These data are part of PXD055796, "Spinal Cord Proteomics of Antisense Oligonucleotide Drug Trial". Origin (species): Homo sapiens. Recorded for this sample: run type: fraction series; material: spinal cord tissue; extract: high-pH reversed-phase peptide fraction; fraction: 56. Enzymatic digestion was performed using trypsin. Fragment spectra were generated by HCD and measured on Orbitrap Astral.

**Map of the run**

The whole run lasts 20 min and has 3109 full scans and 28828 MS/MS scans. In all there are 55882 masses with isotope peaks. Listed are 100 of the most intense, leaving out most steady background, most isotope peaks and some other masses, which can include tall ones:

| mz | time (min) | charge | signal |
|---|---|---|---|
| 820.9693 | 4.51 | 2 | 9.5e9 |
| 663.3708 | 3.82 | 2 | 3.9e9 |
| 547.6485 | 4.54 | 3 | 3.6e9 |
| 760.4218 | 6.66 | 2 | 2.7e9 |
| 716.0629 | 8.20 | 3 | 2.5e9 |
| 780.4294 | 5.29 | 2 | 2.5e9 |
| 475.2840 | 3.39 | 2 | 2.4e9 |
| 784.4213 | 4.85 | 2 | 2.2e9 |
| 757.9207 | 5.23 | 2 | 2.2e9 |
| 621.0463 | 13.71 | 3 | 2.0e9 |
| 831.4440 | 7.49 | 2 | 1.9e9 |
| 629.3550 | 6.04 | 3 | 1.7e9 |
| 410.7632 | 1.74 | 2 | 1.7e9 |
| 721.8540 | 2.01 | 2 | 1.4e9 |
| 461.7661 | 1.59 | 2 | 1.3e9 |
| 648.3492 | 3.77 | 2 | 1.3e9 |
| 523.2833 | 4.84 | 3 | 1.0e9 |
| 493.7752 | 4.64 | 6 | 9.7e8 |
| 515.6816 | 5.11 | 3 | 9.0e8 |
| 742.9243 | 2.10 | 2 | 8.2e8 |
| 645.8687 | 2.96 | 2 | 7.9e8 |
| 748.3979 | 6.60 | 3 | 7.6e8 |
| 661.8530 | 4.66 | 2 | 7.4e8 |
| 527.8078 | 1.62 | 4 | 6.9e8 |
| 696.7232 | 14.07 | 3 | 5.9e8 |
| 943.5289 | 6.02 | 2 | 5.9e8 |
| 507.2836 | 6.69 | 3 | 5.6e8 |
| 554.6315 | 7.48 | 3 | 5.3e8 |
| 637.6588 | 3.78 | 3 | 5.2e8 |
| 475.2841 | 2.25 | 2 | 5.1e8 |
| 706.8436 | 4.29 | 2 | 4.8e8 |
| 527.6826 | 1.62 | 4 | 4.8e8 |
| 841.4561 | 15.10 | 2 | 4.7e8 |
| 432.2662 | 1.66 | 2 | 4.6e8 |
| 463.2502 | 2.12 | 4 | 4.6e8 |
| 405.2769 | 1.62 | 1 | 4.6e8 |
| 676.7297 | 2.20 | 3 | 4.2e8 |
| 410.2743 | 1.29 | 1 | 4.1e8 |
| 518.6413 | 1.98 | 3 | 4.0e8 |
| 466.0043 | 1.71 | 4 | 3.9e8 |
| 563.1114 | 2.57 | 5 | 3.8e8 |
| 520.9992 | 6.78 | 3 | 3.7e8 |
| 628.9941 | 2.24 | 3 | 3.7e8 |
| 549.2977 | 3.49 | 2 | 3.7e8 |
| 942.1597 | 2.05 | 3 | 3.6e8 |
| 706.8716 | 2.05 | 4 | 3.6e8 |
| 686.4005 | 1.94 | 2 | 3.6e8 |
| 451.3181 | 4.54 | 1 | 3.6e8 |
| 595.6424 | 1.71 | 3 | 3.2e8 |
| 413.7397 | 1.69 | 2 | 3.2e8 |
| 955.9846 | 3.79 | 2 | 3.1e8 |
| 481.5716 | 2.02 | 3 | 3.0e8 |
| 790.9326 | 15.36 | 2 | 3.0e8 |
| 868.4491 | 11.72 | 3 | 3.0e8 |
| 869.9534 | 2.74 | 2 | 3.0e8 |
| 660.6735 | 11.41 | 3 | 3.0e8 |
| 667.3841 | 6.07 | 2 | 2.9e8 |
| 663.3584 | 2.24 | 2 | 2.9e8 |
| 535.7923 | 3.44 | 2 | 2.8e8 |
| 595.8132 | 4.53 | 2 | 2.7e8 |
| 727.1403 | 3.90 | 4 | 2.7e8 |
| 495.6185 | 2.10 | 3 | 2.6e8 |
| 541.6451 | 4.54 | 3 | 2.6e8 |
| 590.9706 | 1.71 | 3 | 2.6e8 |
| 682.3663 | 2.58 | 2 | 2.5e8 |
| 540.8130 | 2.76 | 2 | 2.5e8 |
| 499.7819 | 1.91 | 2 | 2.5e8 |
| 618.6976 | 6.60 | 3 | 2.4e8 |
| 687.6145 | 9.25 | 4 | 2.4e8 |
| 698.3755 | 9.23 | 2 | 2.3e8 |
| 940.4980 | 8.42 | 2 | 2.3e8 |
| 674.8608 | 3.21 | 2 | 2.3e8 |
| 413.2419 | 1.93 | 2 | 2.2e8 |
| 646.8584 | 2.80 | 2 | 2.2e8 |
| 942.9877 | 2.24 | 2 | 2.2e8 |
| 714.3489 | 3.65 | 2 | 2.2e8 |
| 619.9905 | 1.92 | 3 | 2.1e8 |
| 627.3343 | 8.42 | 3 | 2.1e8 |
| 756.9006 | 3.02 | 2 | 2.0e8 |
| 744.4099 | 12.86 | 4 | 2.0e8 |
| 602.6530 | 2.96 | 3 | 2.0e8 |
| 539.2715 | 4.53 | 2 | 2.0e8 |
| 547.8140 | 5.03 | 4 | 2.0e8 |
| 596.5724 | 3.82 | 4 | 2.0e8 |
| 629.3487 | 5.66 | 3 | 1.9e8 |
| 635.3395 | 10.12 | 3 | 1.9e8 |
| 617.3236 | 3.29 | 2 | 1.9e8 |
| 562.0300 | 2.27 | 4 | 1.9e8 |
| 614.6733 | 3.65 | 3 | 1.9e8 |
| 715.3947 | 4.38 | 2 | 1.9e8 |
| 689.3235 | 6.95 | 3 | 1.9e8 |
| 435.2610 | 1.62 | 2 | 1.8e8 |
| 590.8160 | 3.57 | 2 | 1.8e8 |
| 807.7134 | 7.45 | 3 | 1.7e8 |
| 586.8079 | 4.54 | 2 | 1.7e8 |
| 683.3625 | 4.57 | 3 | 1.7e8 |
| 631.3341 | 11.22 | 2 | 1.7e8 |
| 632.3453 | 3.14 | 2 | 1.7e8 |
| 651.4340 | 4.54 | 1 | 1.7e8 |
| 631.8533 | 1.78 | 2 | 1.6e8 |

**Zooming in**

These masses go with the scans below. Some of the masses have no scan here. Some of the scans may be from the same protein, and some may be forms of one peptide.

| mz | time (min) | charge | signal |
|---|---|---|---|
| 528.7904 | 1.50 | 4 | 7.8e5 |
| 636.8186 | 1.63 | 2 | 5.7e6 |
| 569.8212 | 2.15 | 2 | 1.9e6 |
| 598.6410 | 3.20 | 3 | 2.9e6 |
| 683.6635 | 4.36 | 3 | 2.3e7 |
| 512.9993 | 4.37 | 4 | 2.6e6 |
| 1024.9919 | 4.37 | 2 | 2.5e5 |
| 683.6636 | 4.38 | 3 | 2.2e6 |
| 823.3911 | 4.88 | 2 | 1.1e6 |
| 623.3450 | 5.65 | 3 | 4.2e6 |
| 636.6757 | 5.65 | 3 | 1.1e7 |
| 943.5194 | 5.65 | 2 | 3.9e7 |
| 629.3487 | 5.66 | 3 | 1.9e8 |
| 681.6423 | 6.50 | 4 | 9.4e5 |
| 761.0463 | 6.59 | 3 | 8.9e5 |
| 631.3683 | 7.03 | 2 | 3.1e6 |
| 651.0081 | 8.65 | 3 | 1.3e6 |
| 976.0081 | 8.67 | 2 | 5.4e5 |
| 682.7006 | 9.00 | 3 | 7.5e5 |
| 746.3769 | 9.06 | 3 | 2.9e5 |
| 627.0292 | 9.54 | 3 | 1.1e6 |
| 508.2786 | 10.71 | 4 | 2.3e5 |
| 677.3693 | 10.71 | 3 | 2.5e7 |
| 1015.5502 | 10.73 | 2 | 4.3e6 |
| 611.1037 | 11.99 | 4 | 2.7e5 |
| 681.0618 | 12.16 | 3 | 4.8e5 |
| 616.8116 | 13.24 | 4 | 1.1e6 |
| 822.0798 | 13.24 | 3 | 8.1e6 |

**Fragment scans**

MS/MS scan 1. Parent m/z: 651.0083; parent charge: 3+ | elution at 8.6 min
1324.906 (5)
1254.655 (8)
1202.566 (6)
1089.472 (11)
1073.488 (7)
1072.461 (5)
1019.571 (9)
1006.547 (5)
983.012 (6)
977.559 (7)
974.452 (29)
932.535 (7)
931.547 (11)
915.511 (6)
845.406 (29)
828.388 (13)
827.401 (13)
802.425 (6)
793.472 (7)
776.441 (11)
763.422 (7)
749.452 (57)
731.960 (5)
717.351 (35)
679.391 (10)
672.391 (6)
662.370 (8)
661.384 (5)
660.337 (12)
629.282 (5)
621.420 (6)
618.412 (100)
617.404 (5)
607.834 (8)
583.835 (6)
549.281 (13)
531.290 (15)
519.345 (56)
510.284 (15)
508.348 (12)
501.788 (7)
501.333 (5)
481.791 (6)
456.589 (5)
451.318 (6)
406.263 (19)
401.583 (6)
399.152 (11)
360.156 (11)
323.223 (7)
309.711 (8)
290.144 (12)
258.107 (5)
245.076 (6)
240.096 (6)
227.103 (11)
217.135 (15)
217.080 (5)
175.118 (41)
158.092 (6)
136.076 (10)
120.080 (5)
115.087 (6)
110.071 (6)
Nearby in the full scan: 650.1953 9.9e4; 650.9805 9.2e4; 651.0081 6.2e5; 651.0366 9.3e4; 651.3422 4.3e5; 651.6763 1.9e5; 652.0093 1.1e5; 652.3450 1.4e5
Peak assignments:
618.412 → b3
749.452 → b4
519.345 → b2
175.118 → y1
717.351 → y6
974.452 → y8
845.406 → y7
406.263 → b1
531.290 → y4
827.401 → y7-H2O
828.388 → y7-NH3
290.144 → y2
660.337 → y5
1089.472 → y9
360.156 → internal MLD
977.559 → b6
240.096 → internal EQ-H2O
1202.566 → y10
245.076 → internal DE
158.092 → y1-NH3
501.333 → b2-H2O
258.107 → internal EQ
217.080 → internal DE-CO
1072.461 → y9-NH3
ID: (+304.21)-TLVMLDEQGEQLDR
Assignment confidence: very high, 99%
From: a variant or close relative of Synaptosomal-associated protein 25 (SNAP25, P60880)

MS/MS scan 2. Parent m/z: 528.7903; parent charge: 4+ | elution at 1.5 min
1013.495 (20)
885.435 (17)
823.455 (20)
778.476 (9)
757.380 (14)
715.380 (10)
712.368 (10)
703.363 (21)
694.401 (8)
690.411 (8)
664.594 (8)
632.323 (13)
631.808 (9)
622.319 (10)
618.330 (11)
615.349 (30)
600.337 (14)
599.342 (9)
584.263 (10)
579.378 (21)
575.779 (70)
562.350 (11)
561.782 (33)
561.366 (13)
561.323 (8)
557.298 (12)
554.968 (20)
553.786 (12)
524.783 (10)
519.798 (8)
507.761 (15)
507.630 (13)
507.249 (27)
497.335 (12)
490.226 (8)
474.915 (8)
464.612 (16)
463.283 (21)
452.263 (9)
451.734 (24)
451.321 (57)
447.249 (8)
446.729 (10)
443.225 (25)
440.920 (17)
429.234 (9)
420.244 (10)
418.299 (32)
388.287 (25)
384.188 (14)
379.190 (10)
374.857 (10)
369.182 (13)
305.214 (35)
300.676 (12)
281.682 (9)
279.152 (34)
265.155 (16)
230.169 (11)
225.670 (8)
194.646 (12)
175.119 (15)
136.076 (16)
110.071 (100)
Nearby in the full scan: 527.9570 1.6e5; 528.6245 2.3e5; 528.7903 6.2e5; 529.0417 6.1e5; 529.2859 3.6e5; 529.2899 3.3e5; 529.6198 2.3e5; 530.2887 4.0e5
Peak assignments:
110.071 → imm(H)
575.779 → b7²⁺
451.321 → y1
305.214 → intact tag
279.152 → b2²⁺
507.249 → b6²⁺
443.225 → b5²⁺
703.363 → b10²⁺
579.378 → y2
1013.495 → b6
885.435 → b5
384.188 → b7³⁺
600.337 → a3
757.380 → b4
632.323 → b8²⁺
561.366 → y2-H2O
557.298 → b2
562.350 → y2-NH3
420.244 → b1
379.190 → b4²⁺
778.476 → y4
281.682 → y2-NH3²⁺
690.411 → y3-NH3
ID: (+304.21)-DHAEQQHIAAQQK(+304.21)
Assignment confidence: very high, 99%
From: SOSS complex subunit C (INIP, Q9NRY2)

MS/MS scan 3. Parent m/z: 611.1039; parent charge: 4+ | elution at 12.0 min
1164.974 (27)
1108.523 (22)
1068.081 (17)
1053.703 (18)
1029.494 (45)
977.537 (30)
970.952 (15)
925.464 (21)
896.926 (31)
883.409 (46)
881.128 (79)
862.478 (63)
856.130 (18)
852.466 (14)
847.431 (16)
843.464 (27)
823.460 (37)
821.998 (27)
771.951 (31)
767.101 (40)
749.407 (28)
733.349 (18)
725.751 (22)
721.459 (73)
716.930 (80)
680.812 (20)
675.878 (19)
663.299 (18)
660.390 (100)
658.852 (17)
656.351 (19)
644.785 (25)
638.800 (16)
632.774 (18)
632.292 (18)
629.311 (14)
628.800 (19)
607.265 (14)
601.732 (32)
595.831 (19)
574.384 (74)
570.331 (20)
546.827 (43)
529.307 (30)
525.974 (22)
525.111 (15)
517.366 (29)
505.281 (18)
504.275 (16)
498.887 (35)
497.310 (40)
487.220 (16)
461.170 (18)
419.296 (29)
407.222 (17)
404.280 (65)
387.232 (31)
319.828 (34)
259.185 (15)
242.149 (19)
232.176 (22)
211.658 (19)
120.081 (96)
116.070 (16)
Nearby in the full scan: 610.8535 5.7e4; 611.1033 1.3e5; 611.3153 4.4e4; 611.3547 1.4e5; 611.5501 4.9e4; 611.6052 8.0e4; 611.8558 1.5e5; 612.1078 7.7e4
Peak assignments:
660.390 → y9²⁺
120.081 → imm(F)
716.930 → y10²⁺
574.384 → b3
721.459 → b4
404.280 → b1
546.827 → y7²⁺
771.951 → y11-H2O²⁺
517.366 → b2
852.466 → y12-NH3²⁺
ID: (+304.21)-VLGFC(+57.02)QLNLPSGK(+304.21)FPR
Assignment confidence: high, 90%
From: Sodium/potassium-transporting ATPase subunit alpha-2 (ATP1A2, P50993)

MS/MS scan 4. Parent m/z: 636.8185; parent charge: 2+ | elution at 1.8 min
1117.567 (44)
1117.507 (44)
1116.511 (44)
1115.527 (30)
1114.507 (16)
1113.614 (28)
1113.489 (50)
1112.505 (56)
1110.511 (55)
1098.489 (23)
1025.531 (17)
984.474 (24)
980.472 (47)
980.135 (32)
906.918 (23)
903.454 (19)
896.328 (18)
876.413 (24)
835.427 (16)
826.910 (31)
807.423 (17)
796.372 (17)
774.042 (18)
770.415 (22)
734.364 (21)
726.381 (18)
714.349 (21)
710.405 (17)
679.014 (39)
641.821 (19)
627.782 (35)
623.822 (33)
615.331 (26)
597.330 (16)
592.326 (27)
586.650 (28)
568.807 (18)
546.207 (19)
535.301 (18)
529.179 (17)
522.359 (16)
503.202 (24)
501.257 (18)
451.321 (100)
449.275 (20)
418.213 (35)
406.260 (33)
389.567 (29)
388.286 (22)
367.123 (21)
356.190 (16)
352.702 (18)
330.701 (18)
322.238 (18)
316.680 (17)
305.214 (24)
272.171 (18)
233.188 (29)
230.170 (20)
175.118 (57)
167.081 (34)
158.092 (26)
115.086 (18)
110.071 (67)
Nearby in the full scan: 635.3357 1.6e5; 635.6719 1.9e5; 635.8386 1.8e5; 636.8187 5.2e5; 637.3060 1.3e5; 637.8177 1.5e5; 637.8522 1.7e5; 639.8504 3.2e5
Peak assignments:
175.118 → y1
406.260 → a1
158.092 → y1-NH3
305.214 → intact tag
984.474 → b5
546.207 → y4-NH3
807.423 → b4-NH3
710.405 → b3
597.330 → b2
ID: (+304.21)-EYINC(+57.02)NR
Assignment confidence: high, 90%
From: SWI/SNF-related matrix-associated actin-dependent regulator of chromatin subfamily D member 2 (SMARCD2, Q92925)

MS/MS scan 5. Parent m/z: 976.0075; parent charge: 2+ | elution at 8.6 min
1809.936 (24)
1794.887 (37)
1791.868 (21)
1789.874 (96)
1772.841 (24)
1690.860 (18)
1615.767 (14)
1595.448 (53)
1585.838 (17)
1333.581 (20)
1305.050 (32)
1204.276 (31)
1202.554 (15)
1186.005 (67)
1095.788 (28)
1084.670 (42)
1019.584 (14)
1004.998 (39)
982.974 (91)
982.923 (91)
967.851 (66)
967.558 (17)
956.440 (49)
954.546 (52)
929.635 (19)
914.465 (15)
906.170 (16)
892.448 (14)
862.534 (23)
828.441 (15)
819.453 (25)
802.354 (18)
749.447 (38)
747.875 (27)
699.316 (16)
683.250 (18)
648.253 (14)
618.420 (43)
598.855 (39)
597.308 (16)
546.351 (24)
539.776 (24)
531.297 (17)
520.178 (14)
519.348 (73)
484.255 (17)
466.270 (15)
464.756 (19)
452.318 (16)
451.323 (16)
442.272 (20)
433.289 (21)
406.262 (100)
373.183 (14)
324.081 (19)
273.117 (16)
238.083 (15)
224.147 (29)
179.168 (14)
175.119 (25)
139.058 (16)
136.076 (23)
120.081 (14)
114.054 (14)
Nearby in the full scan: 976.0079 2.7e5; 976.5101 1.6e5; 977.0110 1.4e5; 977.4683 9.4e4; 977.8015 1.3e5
The same neutral mass as scan 1, at another charge and at about the same time. Shared peaks include scan 1's b1, b2, b3, b4, y1, y4 and y10.
Peak assignments:
406.262 → b1
519.348 → b2
956.440 → y8-H2O
618.420 → b3
749.447 → b4
175.119 → y1
862.534 → b5
1333.581 → y11
531.297 → y4
273.117 → y2-NH3
1202.554 → y10
ID: (+304.21)-TLVMLDEQGEQLDR
Assignment confidence: very high, 99%
From: a variant or close relative of Synaptosomal-associated protein 25 (SNAP25, P60880)

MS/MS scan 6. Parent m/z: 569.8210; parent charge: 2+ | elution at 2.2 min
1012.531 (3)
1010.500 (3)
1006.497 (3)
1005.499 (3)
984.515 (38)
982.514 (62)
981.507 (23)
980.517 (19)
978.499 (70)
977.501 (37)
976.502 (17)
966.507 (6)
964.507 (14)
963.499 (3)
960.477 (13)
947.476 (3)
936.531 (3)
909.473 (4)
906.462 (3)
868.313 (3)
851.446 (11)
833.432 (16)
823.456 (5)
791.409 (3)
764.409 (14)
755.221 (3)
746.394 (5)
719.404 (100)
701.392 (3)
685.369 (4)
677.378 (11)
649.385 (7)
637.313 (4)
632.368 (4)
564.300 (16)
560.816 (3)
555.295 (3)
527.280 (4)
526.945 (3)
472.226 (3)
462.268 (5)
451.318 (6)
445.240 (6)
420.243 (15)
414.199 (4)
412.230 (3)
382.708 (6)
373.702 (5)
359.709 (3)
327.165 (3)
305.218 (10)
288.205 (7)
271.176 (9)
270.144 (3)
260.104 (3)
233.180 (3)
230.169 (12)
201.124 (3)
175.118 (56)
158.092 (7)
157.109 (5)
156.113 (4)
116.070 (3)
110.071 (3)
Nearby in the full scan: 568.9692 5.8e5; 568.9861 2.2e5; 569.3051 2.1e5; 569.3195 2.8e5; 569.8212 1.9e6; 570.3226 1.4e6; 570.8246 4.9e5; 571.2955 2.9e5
Peak assignments:
719.404 → y7
175.118 → y1
833.432 → b6-H2O
564.300 → b3
420.243 → b1
764.409 → b5
851.446 → b6
677.378 → b4
271.176 → y2-NH3
158.092 → y1-NH3
649.385 → a4
288.205 → y2
445.240 → y4-NH3
462.268 → y4
157.109 → y1-H2O
746.394 → b5-H2O
632.368 → y6
701.392 → y7-H2O
560.816 → p-H2O²⁺
ID: (+304.21)-DSGISSIR
Assignment confidence: very high, 99%
From: Dolichyl-diphosphooligosaccharide--protein glycosyltransferase subunit 1 (RPN1, P04843)

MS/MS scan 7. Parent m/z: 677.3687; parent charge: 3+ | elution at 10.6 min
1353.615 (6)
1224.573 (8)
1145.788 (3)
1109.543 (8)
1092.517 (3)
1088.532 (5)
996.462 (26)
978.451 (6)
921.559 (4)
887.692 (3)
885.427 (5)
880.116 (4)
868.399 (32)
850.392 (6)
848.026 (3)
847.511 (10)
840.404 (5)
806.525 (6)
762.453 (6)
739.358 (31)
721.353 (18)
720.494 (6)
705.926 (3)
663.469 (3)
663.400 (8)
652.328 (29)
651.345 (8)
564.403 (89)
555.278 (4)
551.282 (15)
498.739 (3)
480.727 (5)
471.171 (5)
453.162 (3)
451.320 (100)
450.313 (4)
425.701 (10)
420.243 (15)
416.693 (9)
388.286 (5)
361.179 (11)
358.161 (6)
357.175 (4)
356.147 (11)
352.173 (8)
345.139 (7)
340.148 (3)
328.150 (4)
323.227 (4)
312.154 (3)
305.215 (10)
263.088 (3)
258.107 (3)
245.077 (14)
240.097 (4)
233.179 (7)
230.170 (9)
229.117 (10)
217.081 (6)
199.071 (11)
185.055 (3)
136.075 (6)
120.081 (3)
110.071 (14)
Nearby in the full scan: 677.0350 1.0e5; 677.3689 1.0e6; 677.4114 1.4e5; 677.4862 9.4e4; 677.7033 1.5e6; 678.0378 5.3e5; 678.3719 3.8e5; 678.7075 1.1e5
Peak assignments:
451.320 → y1
564.403 → y2
868.399 → b5
739.358 → b4
652.328 → b3
996.462 → b6
721.353 → b4-H2O
551.282 → b2
420.243 → b1
245.077 → internal DE
199.071 → internal SE-H2O
229.117 → internal LD
305.215 → intact tag
1224.573 → b8
1109.543 → b7
345.139 → internal SEQ
217.081 → internal SE
806.525 → y4
1353.615 → b9
358.161 → internal LDE
850.392 → b5-H2O
978.451 → b6-H2O
840.404 → a5
357.175 → internal QLD
240.097 → internal EQ-H2O
921.559 → y5
340.148 → internal LDE-H2O
258.107 → internal EQ
1092.517 → b7-NH3
ID: (+304.21)-DMTSEQLDEILK(+304.21)
Assignment confidence: very high, 99%
From: Sodium/potassium-transporting ATPase subunit alpha-2 (ATP1A2, P50993)

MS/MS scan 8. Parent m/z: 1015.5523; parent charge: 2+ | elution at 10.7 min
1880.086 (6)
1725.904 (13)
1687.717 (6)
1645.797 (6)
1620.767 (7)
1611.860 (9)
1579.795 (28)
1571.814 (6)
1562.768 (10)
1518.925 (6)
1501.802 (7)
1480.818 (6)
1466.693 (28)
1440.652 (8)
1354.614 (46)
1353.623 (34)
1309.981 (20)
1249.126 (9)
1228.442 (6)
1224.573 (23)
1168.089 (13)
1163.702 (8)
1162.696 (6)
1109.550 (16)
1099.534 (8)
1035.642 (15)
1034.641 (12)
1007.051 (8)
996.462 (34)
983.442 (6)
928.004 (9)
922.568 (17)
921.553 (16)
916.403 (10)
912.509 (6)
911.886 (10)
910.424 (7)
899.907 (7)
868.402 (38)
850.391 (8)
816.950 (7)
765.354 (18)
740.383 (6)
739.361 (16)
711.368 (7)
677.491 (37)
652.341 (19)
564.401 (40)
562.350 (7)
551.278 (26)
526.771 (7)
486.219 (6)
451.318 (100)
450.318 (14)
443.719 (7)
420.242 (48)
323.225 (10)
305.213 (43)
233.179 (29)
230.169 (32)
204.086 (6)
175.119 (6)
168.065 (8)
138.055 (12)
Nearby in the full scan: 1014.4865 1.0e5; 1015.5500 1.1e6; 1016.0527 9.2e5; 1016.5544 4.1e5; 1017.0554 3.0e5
The same neutral mass as scan 7, at another charge and at about the same time. Shared peaks include scan 7's b5, b6, b7, b8, b9, y1, y2 and y5.
Peak assignments:
451.318 → y1
420.242 → b1
305.213 → intact tag
564.401 → y2
868.402 → b5
677.491 → y3
996.462 → b6
1353.623 → b9
1579.795 → b11
1466.693 → b10
551.278 → b2
1224.573 → b8
652.341 → b3
1109.550 → b7
739.361 → b4
921.553 → y5
1035.642 → y6 isotope
1034.641 → y6
1562.768 → b11-NH3
1007.051 → p-NH3²⁺
850.391 → b5-H2O
1163.702 → y7 isotope
711.368 → a4
486.219 → internal EQLD
1162.696 → y7
ID: (+304.21)-DMTSEQLDEILK(+304.21)
Assignment confidence: very high, 99%
From: Sodium/potassium-transporting ATPase subunit alpha-2 (ATP1A2, P50993)

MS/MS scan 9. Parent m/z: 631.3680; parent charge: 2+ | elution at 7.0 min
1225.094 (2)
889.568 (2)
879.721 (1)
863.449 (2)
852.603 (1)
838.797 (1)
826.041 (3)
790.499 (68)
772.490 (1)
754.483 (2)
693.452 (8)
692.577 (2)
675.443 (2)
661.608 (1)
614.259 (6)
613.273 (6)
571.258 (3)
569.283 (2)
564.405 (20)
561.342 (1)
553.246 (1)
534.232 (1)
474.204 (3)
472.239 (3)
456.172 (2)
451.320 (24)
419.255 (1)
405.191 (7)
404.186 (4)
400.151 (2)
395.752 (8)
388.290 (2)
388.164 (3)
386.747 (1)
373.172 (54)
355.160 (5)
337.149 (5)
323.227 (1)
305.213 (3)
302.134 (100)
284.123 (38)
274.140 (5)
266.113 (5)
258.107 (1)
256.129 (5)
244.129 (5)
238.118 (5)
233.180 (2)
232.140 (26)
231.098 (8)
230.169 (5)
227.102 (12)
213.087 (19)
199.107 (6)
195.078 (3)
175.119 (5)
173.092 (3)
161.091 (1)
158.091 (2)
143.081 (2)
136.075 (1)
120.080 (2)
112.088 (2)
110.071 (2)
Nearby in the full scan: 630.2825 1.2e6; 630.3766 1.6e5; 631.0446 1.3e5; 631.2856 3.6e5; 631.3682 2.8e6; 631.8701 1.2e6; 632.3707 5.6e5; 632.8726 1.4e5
Peak assignments:
302.134 → b3
790.499 → y4
373.172 → b4
284.123 → b3-H2O
451.320 → y1
564.405 → y2
213.087 → b2-H2O
227.102 → internal PE
693.452 → y3
395.752 → y4²⁺
231.098 → b2
199.107 → internal PE-CO
355.160 → b4-H2O
274.140 → a3
244.129 → internal TAA
472.239 → b5
173.092 → internal TA
305.213 → intact tag
143.081 → internal AA
889.568 → y5
772.490 → y4-H2O
386.747 → y4-H2O²⁺
ID: (+42.01)-STAAVPELK(+304.21)
Assignment confidence: very high, 99%
From: Tudor-interacting repair regulator protein (NUDT16L1, Q9BRJ7)

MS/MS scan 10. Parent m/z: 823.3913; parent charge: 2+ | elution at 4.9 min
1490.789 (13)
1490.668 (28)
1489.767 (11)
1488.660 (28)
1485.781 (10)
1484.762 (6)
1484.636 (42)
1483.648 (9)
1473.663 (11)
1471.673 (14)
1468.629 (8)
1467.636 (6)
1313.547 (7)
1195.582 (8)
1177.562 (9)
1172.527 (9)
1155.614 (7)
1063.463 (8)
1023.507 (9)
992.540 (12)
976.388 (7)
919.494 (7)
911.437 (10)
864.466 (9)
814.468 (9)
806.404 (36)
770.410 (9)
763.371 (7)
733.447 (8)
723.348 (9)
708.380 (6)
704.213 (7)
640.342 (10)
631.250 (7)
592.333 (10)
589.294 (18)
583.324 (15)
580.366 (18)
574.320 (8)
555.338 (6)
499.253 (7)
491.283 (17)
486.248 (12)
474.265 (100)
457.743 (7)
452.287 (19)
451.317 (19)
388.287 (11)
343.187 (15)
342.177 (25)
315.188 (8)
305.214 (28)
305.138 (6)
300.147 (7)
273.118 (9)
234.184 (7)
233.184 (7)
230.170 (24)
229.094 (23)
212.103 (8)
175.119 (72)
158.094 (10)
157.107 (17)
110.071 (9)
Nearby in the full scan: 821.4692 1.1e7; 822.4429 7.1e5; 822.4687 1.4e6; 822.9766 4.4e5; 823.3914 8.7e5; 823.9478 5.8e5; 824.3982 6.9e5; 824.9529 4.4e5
Peak assignments:
474.265 → y4
175.119 → y1
305.214 → intact tag
452.287 → b1
589.294 → y5
157.107 → y1-H2O
583.324 → b2
1471.673 → b11
911.437 → b6-NH3
158.094 → y1-NH3
640.342 → b3
273.118 → y2-NH3
1172.527 → b8
1063.463 → y10
555.338 → a2
ID: (+304.21)-FMGNSSEDALDR
Assignment confidence: very high, 99%
From: Sodium/hydrogen exchanger 6 (SLC9A6, Q92581)

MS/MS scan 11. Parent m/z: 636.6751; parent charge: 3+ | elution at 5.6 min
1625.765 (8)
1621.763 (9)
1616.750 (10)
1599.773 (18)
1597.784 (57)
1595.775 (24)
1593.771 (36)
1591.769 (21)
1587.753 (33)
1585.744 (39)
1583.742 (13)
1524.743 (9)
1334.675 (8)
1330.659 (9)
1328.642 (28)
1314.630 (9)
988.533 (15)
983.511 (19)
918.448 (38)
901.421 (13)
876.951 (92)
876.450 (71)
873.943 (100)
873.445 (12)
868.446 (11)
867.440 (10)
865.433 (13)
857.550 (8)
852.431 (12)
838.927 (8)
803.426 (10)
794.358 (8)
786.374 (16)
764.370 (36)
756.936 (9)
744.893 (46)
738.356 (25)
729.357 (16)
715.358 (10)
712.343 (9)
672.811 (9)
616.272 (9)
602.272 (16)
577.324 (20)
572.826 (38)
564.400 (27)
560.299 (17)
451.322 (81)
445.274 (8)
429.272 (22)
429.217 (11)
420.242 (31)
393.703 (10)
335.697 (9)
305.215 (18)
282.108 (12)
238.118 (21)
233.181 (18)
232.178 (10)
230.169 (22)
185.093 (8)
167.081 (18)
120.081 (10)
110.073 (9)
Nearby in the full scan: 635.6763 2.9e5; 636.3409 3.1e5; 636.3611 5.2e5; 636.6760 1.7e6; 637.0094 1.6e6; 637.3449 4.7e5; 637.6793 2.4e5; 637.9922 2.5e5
Peak assignments: none made
ID: no reliable match

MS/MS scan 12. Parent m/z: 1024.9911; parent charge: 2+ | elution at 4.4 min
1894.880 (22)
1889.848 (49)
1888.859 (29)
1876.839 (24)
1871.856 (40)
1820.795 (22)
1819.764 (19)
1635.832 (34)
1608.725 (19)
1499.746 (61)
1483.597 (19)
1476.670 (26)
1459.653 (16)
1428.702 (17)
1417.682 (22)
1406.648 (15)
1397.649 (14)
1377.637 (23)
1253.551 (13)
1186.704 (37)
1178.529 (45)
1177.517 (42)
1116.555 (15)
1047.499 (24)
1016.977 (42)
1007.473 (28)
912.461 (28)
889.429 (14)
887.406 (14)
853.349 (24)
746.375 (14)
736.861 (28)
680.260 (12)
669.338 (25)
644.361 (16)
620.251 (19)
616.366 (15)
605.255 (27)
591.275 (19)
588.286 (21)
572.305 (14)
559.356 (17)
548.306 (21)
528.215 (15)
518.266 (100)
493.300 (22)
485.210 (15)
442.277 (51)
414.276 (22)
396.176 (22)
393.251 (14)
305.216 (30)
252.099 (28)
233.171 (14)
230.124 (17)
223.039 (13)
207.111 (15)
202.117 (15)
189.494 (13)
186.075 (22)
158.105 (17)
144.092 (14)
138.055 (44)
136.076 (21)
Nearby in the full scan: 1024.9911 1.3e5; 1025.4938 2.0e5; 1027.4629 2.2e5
Peak assignments:
518.266 → y4
442.277 → b1
1178.529 → y10 isotope
1177.517 → y10
305.216 → intact tag
1476.670 → y13
414.276 → a1
1459.653 → y13-NH3
746.375 → y6
ID: (+304.21)-HMALDMGNEIDTQNR
Assignment confidence: high, 90%
From: Synaptosomal-associated protein 25 (SNAP25, P60880)

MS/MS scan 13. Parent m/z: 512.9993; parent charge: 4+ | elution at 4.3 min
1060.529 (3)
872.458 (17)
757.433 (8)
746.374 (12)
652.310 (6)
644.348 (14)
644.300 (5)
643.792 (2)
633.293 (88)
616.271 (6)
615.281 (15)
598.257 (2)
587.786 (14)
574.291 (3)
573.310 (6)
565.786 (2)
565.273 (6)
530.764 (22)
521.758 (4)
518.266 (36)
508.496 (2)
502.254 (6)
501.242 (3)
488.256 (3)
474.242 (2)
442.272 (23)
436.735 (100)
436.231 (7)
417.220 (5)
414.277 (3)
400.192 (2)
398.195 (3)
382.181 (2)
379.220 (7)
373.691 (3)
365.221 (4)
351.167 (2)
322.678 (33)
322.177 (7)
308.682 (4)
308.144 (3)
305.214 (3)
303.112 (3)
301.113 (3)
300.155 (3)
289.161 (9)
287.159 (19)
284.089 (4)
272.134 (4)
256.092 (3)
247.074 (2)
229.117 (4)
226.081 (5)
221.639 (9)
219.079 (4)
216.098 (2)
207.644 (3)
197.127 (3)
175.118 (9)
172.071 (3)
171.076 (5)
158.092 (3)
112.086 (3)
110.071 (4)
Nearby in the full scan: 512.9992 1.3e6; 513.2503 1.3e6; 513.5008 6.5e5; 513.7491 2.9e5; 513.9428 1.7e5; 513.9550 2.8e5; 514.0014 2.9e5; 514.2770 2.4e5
Same neutral mass as scan 12, at another charge and at about the same time. Recurring here: that scan's b1, y4 and y6.
Peak assignments:
436.735 → b5²⁺
633.293 → y5
518.266 → y4
322.678 → b3²⁺
442.272 → b1
530.764 → b7²⁺
287.159 → b2²⁺
872.458 → b5
615.281 → y5-H2O
644.348 → b3
587.786 → b8²⁺
746.374 → y6
289.161 → y2
221.639 → b1²⁺
175.118 → y1
757.433 → b4
379.220 → b4²⁺
573.310 → b2
502.254 → b6²⁺
652.310 → b9²⁺
616.271 → y5-NH3
417.220 → y3
110.071 → imm(H)
521.758 → b7-H2O²⁺
229.117 → internal LD
272.134 → y2-NH3
219.079 → internal DM-CO
112.086 → imm(R-NH3)
373.691 → y6²⁺
300.155 → internal ALD
1060.529 → b7
305.214 → intact tag
303.112 → internal MGN
172.071 → internal GN
308.144 → y5-H2O²⁺
414.277 → a1
501.242 → y4-NH3
158.092 → y1-NH3
301.113 → internal GNE
643.792 → b9-NH3²⁺
508.496 → p-H2O⁴⁺
247.074 → internal DM
400.192 → y3-NH3
ID: (+304.21)-HMALDMGNEIDTQNR
Assignment confidence: very high, 99%
From: Synaptosomal-associated protein 25 (SNAP25, P60880)

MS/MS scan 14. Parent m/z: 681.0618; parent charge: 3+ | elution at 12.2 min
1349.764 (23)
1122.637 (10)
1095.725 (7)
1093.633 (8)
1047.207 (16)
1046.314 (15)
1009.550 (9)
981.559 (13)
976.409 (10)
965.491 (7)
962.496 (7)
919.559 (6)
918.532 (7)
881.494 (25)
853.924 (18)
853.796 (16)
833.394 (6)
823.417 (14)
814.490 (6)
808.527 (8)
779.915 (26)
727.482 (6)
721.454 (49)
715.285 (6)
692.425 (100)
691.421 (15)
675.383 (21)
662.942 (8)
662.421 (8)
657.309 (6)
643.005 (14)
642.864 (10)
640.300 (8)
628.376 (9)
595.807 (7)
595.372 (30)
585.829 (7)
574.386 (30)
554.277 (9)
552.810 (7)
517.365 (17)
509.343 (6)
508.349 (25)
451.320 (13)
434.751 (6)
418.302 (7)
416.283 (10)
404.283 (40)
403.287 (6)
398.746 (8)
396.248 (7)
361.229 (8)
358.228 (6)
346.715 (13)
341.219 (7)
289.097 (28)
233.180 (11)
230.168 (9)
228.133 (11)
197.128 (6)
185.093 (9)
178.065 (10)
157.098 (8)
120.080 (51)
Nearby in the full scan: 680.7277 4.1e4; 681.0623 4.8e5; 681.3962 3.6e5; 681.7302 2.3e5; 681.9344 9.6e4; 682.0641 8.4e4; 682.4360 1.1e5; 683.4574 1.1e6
Against scan 3, this peptide measures about 400.22 Da lighter. Recurring here: that scan's b1, b2, b3 and b4. Moved by the same mass, divided by the ion's charge: scan 3's y7²⁺ to 346.715 (y4²⁺ here).
Peak assignments:
692.425 → y4
120.080 → imm(F)
721.454 → b4
404.283 → b1
595.372 → y3
574.386 → b3
289.097 → internal C(+57.02)Q
881.494 → b5
508.349 → y2
1349.764 → b9
675.383 → p-NH3³⁺
517.365 → b2
451.320 → y1
346.715 → y4²⁺
228.133 → internal LN
1122.637 → b7
1009.550 → b6
185.093 → internal PS
157.098 → internal PS-CO
341.219 → internal LNL
919.559 → y6
ID: (+304.21)-VLGFC(+57.02)QLNLPSGK(+304.21)
Assignment confidence: very high, 99%
From: Sodium/potassium-transporting ATPase subunit alpha-2 (ATP1A2, P50993)

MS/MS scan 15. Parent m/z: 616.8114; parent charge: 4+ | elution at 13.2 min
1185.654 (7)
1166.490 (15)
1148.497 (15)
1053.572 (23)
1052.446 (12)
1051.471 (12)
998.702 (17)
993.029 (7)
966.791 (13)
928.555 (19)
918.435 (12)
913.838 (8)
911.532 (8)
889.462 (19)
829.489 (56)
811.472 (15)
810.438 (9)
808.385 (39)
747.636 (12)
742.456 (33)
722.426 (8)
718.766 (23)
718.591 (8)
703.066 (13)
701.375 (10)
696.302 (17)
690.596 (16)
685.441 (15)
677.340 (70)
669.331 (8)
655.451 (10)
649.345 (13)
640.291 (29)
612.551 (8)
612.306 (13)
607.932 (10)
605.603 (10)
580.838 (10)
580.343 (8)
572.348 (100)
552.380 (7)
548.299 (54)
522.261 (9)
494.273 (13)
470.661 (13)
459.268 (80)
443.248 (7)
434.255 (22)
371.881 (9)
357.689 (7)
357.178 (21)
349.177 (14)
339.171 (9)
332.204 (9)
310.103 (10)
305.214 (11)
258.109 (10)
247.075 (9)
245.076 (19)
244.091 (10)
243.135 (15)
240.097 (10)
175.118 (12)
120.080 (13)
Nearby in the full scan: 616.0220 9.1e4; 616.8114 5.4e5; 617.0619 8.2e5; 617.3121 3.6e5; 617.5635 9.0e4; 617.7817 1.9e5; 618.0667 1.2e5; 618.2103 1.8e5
Peak assignments:
572.348 → y5
459.268 → y4
677.340 → b3
829.489 → y8
548.299 → b2
808.385 → b4
742.456 → y7
434.255 → b1
357.178 → internal ENL
245.076 → internal DE
928.555 → y9
811.472 → y8-H2O
1166.490 → b7
243.135 → internal LE
685.441 → y6
612.306 → p-H2O⁴⁺
649.345 → a3
1052.446 → b6
175.118 → y1
305.214 → intact tag
240.097 → internal EQ-H2O
244.091 → internal NE
258.109 → internal EQ
247.075 → internal MD
612.551 → p-NH3⁴⁺
911.532 → y9-NH3
1185.654 → y11
ID: (+304.21)-ENEMDENLEQVSGIIGNLR
Assignment confidence: very high, 99%
From: Synaptosomal-associated protein 25 (SNAP25, P60880)

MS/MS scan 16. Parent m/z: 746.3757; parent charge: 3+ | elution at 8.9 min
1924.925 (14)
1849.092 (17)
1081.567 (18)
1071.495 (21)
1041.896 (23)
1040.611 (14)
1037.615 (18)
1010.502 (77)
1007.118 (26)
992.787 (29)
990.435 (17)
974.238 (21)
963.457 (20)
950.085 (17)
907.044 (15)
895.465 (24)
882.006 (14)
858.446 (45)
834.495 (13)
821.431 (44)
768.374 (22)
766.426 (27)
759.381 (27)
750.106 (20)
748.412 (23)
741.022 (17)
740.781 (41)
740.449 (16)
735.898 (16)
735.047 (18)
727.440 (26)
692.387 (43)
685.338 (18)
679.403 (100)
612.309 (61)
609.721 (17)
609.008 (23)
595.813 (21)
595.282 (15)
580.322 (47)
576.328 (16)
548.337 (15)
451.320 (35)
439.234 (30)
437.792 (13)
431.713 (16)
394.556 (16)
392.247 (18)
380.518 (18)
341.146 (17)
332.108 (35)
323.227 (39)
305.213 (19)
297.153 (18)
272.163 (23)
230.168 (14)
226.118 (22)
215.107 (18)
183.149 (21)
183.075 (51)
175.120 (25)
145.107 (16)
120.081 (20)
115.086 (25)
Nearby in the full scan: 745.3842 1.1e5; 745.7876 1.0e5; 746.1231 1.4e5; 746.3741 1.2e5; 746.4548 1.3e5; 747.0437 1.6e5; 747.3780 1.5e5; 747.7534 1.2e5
Peak assignments:
612.309 → y5
858.446 → y7
821.431 → b6
692.387 → b5
759.381 → y6
175.120 → y1
120.081 → imm(F)
305.213 → intact tag
595.282 → y5-NH3
548.337 → b3
ID: (+304.21)-GSVGSEPQAFDVFPENPR
Assignment confidence: high, 90%
From: Proline-rich transmembrane protein 3 (PRRT3, Q5FWE3)

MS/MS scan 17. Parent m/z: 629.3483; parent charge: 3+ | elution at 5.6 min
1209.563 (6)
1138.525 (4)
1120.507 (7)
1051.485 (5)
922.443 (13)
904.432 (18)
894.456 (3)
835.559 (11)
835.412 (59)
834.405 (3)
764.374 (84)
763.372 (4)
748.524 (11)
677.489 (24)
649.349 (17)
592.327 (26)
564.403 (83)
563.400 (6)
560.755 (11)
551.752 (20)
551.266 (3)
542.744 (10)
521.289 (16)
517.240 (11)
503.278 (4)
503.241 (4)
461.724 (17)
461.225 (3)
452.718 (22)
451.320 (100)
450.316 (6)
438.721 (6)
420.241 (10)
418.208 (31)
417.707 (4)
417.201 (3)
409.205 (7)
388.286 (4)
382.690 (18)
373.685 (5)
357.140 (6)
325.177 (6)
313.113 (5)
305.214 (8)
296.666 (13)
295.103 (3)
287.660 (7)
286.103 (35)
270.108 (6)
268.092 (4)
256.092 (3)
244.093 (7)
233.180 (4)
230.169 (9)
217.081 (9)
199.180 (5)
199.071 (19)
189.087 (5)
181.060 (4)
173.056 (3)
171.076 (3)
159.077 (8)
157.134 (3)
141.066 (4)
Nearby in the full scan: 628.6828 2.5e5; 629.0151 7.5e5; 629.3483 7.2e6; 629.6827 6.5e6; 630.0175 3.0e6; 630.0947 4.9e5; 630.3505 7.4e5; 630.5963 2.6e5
Peak assignments:
451.320 → y1
764.374 → b5
564.403 → y2
835.412 → b6
592.327 → b3
677.489 → y3
199.071 → internal SE-H2O
904.432 → b7-H2O
649.349 → b4
521.289 → b2
922.443 → b7
748.524 → y4
835.559 → y5
420.241 → b1
217.081 → internal SE
159.077 → internal AS
305.214 → intact tag
1120.507 → b9-H2O
244.093 → internal AGD
1209.563 → b10
1051.485 → b8
189.087 → internal SE-CO
1138.525 → b9
141.066 → internal AS-H2O
503.278 → b2-H2O
173.056 → internal GD
ID: (+304.21)-DTAGDASESALLK(+304.21)
Assignment confidence: very high, 99%
From: Sodium/potassium-transporting ATPase subunit alpha-2 (ATP1A2, P50993)

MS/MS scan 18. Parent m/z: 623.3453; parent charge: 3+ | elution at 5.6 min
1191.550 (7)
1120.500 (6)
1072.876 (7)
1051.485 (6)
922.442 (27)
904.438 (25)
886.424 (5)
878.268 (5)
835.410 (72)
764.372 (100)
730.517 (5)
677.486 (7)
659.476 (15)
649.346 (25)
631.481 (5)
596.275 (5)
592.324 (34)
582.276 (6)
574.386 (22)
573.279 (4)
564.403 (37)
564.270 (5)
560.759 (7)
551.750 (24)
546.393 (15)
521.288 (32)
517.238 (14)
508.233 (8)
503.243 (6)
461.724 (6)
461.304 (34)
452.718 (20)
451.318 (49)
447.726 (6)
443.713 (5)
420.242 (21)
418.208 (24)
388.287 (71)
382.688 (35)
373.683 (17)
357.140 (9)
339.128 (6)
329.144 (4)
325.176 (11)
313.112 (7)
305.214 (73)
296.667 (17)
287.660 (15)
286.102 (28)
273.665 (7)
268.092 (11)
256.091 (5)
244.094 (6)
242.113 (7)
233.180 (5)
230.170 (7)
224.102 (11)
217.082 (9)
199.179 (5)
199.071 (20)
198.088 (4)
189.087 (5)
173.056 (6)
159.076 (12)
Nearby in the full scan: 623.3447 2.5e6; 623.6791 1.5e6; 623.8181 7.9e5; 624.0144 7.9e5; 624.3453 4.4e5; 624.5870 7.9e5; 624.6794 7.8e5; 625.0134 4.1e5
Peak assignments: none made
ID: no peptide assigned

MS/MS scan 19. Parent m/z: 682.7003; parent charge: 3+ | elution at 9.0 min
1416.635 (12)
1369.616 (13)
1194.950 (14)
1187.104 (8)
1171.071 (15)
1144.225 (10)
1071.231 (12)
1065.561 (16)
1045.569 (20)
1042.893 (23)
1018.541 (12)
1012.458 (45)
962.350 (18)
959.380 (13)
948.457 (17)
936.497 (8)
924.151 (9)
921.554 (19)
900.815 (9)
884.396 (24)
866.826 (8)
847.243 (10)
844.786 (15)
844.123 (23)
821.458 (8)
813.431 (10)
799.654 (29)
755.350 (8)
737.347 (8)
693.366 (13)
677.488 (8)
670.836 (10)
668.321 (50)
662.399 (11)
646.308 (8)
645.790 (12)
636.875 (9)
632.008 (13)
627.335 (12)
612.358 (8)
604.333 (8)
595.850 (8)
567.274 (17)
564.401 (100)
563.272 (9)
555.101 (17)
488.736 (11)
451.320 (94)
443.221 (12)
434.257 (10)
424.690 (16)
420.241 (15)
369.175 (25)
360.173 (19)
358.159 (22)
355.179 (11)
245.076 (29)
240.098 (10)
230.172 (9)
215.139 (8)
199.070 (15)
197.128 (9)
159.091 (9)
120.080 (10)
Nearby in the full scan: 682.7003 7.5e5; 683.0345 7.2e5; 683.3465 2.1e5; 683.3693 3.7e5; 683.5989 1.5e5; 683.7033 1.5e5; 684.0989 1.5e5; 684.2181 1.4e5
Against scan 8, the neutral mass is about 15.99 Da heavier. The peaks in common include scan 8's b1, y1, y2, y3 and y5. Moved by the same mass: that scan's b2 to 567.274, b3 to 668.321, b4 to 755.350, b5 to 884.396, b6 to 1012.458.
Peak assignments:
564.401 → y2
451.320 → y1
668.321 → b3
1012.458 → b6
884.396 → b5
358.159 → internal LDE
921.554 → y5
567.274 → b2
948.457 → b6-CH4SO
420.241 → b1
1369.616 → b9
755.350 → b4
737.347 → b4-H2O
677.488 → y3
ID: (+304.21)-DM(+15.99)TSEQLDEILK(+304.21)
Assignment confidence: very high, 99%
From: Sodium/potassium-transporting ATPase subunit alpha-2 (ATP1A2, P50993)

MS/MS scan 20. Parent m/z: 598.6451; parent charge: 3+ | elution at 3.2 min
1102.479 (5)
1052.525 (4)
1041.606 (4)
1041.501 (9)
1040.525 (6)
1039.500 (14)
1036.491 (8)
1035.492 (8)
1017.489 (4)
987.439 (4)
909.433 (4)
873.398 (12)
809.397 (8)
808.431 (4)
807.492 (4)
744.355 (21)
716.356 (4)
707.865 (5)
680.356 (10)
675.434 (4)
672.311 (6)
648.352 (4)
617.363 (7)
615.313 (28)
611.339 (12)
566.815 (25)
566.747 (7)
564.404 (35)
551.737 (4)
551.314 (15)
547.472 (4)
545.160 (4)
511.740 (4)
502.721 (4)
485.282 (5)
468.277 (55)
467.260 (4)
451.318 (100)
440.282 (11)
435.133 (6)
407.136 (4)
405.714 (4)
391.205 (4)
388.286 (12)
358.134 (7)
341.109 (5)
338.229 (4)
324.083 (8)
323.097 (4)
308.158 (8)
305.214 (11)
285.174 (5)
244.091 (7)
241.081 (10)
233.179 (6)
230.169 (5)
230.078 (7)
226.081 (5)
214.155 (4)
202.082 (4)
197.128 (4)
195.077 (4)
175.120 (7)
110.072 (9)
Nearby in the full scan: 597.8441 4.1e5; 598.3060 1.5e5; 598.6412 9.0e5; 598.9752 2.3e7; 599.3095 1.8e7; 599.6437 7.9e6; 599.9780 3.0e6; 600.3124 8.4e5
Peak assignments:
451.318 → y1
468.277 → b1
564.404 → y2
615.313 → b2
744.355 → b3
551.314 → b2-CH4SO
873.398 → b4
305.214 → intact tag
440.282 → a1
680.356 → b3-CH4SO
809.397 → b4-CH4SO
358.134 → internal NDQ
230.078 → internal ND
244.091 → internal EN
226.081 → internal EN-H2O
675.434 → y3-NH3
716.356 → a3
807.492 → y4
202.082 → internal ND-CO
987.439 → b5
ID: (+304.21)-YM(+15.99)EENDQLK(+304.21)
Assignment confidence: very high, 99%
From: B-cell receptor-associated protein 31 (BCAP31, P51572)

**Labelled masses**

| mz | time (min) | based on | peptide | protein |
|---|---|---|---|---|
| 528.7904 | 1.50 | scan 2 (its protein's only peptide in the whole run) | (+304.21)-DHAEQQHIAAQQK(+304.21) | INIP (rests on one peptide) |
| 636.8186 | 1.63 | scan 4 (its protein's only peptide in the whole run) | (+304.21)-EYINC(+57.02)NR | SMARCD2 (rests on one peptide) |
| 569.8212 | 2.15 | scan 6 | (+304.21)-DSGISSIR | RPN1 |
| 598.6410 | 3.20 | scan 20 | (+304.21)-YM(+15.99)EENDQLK(+304.21) | BCAP31 |
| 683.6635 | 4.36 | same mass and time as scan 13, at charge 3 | (+304.21)-HMALDMGNEIDTQNR | SNAP25 |
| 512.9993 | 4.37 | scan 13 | (+304.21)-HMALDMGNEIDTQNR | SNAP25 |
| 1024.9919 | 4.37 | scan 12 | (+304.21)-HMALDMGNEIDTQNR | SNAP25 |
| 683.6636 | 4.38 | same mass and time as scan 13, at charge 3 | (+304.21)-HMALDMGNEIDTQNR | SNAP25 |
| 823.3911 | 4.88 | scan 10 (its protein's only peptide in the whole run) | (+304.21)-FMGNSSEDALDR | SLC9A6 (rests on one peptide) |
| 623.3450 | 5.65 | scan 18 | no label | - |
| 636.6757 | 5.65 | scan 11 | no label | - |
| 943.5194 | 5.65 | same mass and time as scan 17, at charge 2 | (+304.21)-DTAGDASESALLK(+304.21) | ATP1A2 |
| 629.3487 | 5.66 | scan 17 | (+304.21)-DTAGDASESALLK(+304.21) | ATP1A2 |
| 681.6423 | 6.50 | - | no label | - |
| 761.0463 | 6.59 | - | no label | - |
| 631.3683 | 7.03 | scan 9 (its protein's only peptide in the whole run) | (+42.01)-STAAVPELK(+304.21) | NUDT16L1 (rests on one peptide) |
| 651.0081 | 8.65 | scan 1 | (+304.21)-TLVMLDEQGEQLDR | a variant or close relative of SNAP25 |
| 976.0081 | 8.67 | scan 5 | (+304.21)-TLVMLDEQGEQLDR | a variant or close relative of SNAP25 |
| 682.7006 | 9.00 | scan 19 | (+304.21)-DM(+15.99)TSEQLDEILK(+304.21) | ATP1A2 |
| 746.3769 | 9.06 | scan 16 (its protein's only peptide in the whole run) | (+304.21)-GSVGSEPQAFDVFPENPR | PRRT3 (rests on one peptide) |
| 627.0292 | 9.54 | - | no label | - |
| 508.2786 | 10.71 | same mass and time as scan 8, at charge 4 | (+304.21)-DMTSEQLDEILK(+304.21) | ATP1A2 |
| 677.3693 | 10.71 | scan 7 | (+304.21)-DMTSEQLDEILK(+304.21) | ATP1A2 |
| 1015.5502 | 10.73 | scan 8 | (+304.21)-DMTSEQLDEILK(+304.21) | ATP1A2 |
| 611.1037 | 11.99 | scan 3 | (+304.21)-VLGFC(+57.02)QLNLPSGK(+304.21)FPR | ATP1A2 |
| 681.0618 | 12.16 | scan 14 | (+304.21)-VLGFC(+57.02)QLNLPSGK(+304.21) | ATP1A2 |
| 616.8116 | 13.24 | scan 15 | (+304.21)-ENEMDENLEQVSGIIGNLR | SNAP25 |
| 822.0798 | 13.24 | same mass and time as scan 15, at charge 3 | (+304.21)-ENEMDENLEQVSGIIGNLR | SNAP25 |

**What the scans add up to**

- Scans 1, 5, 12, 13 and 15: 3 peptides of Synaptosomal-associated protein 25 (SNAP25, P60880) or of its close relatives.
- Scans 3, 7, 8, 14, 17 and 19: 4 peptides of Sodium/potassium-transporting ATPase subunit alpha-2 (ATP1A2, P50993). These scans cover residues 444-456, 549-564 and 669-680 of its 1020 residues.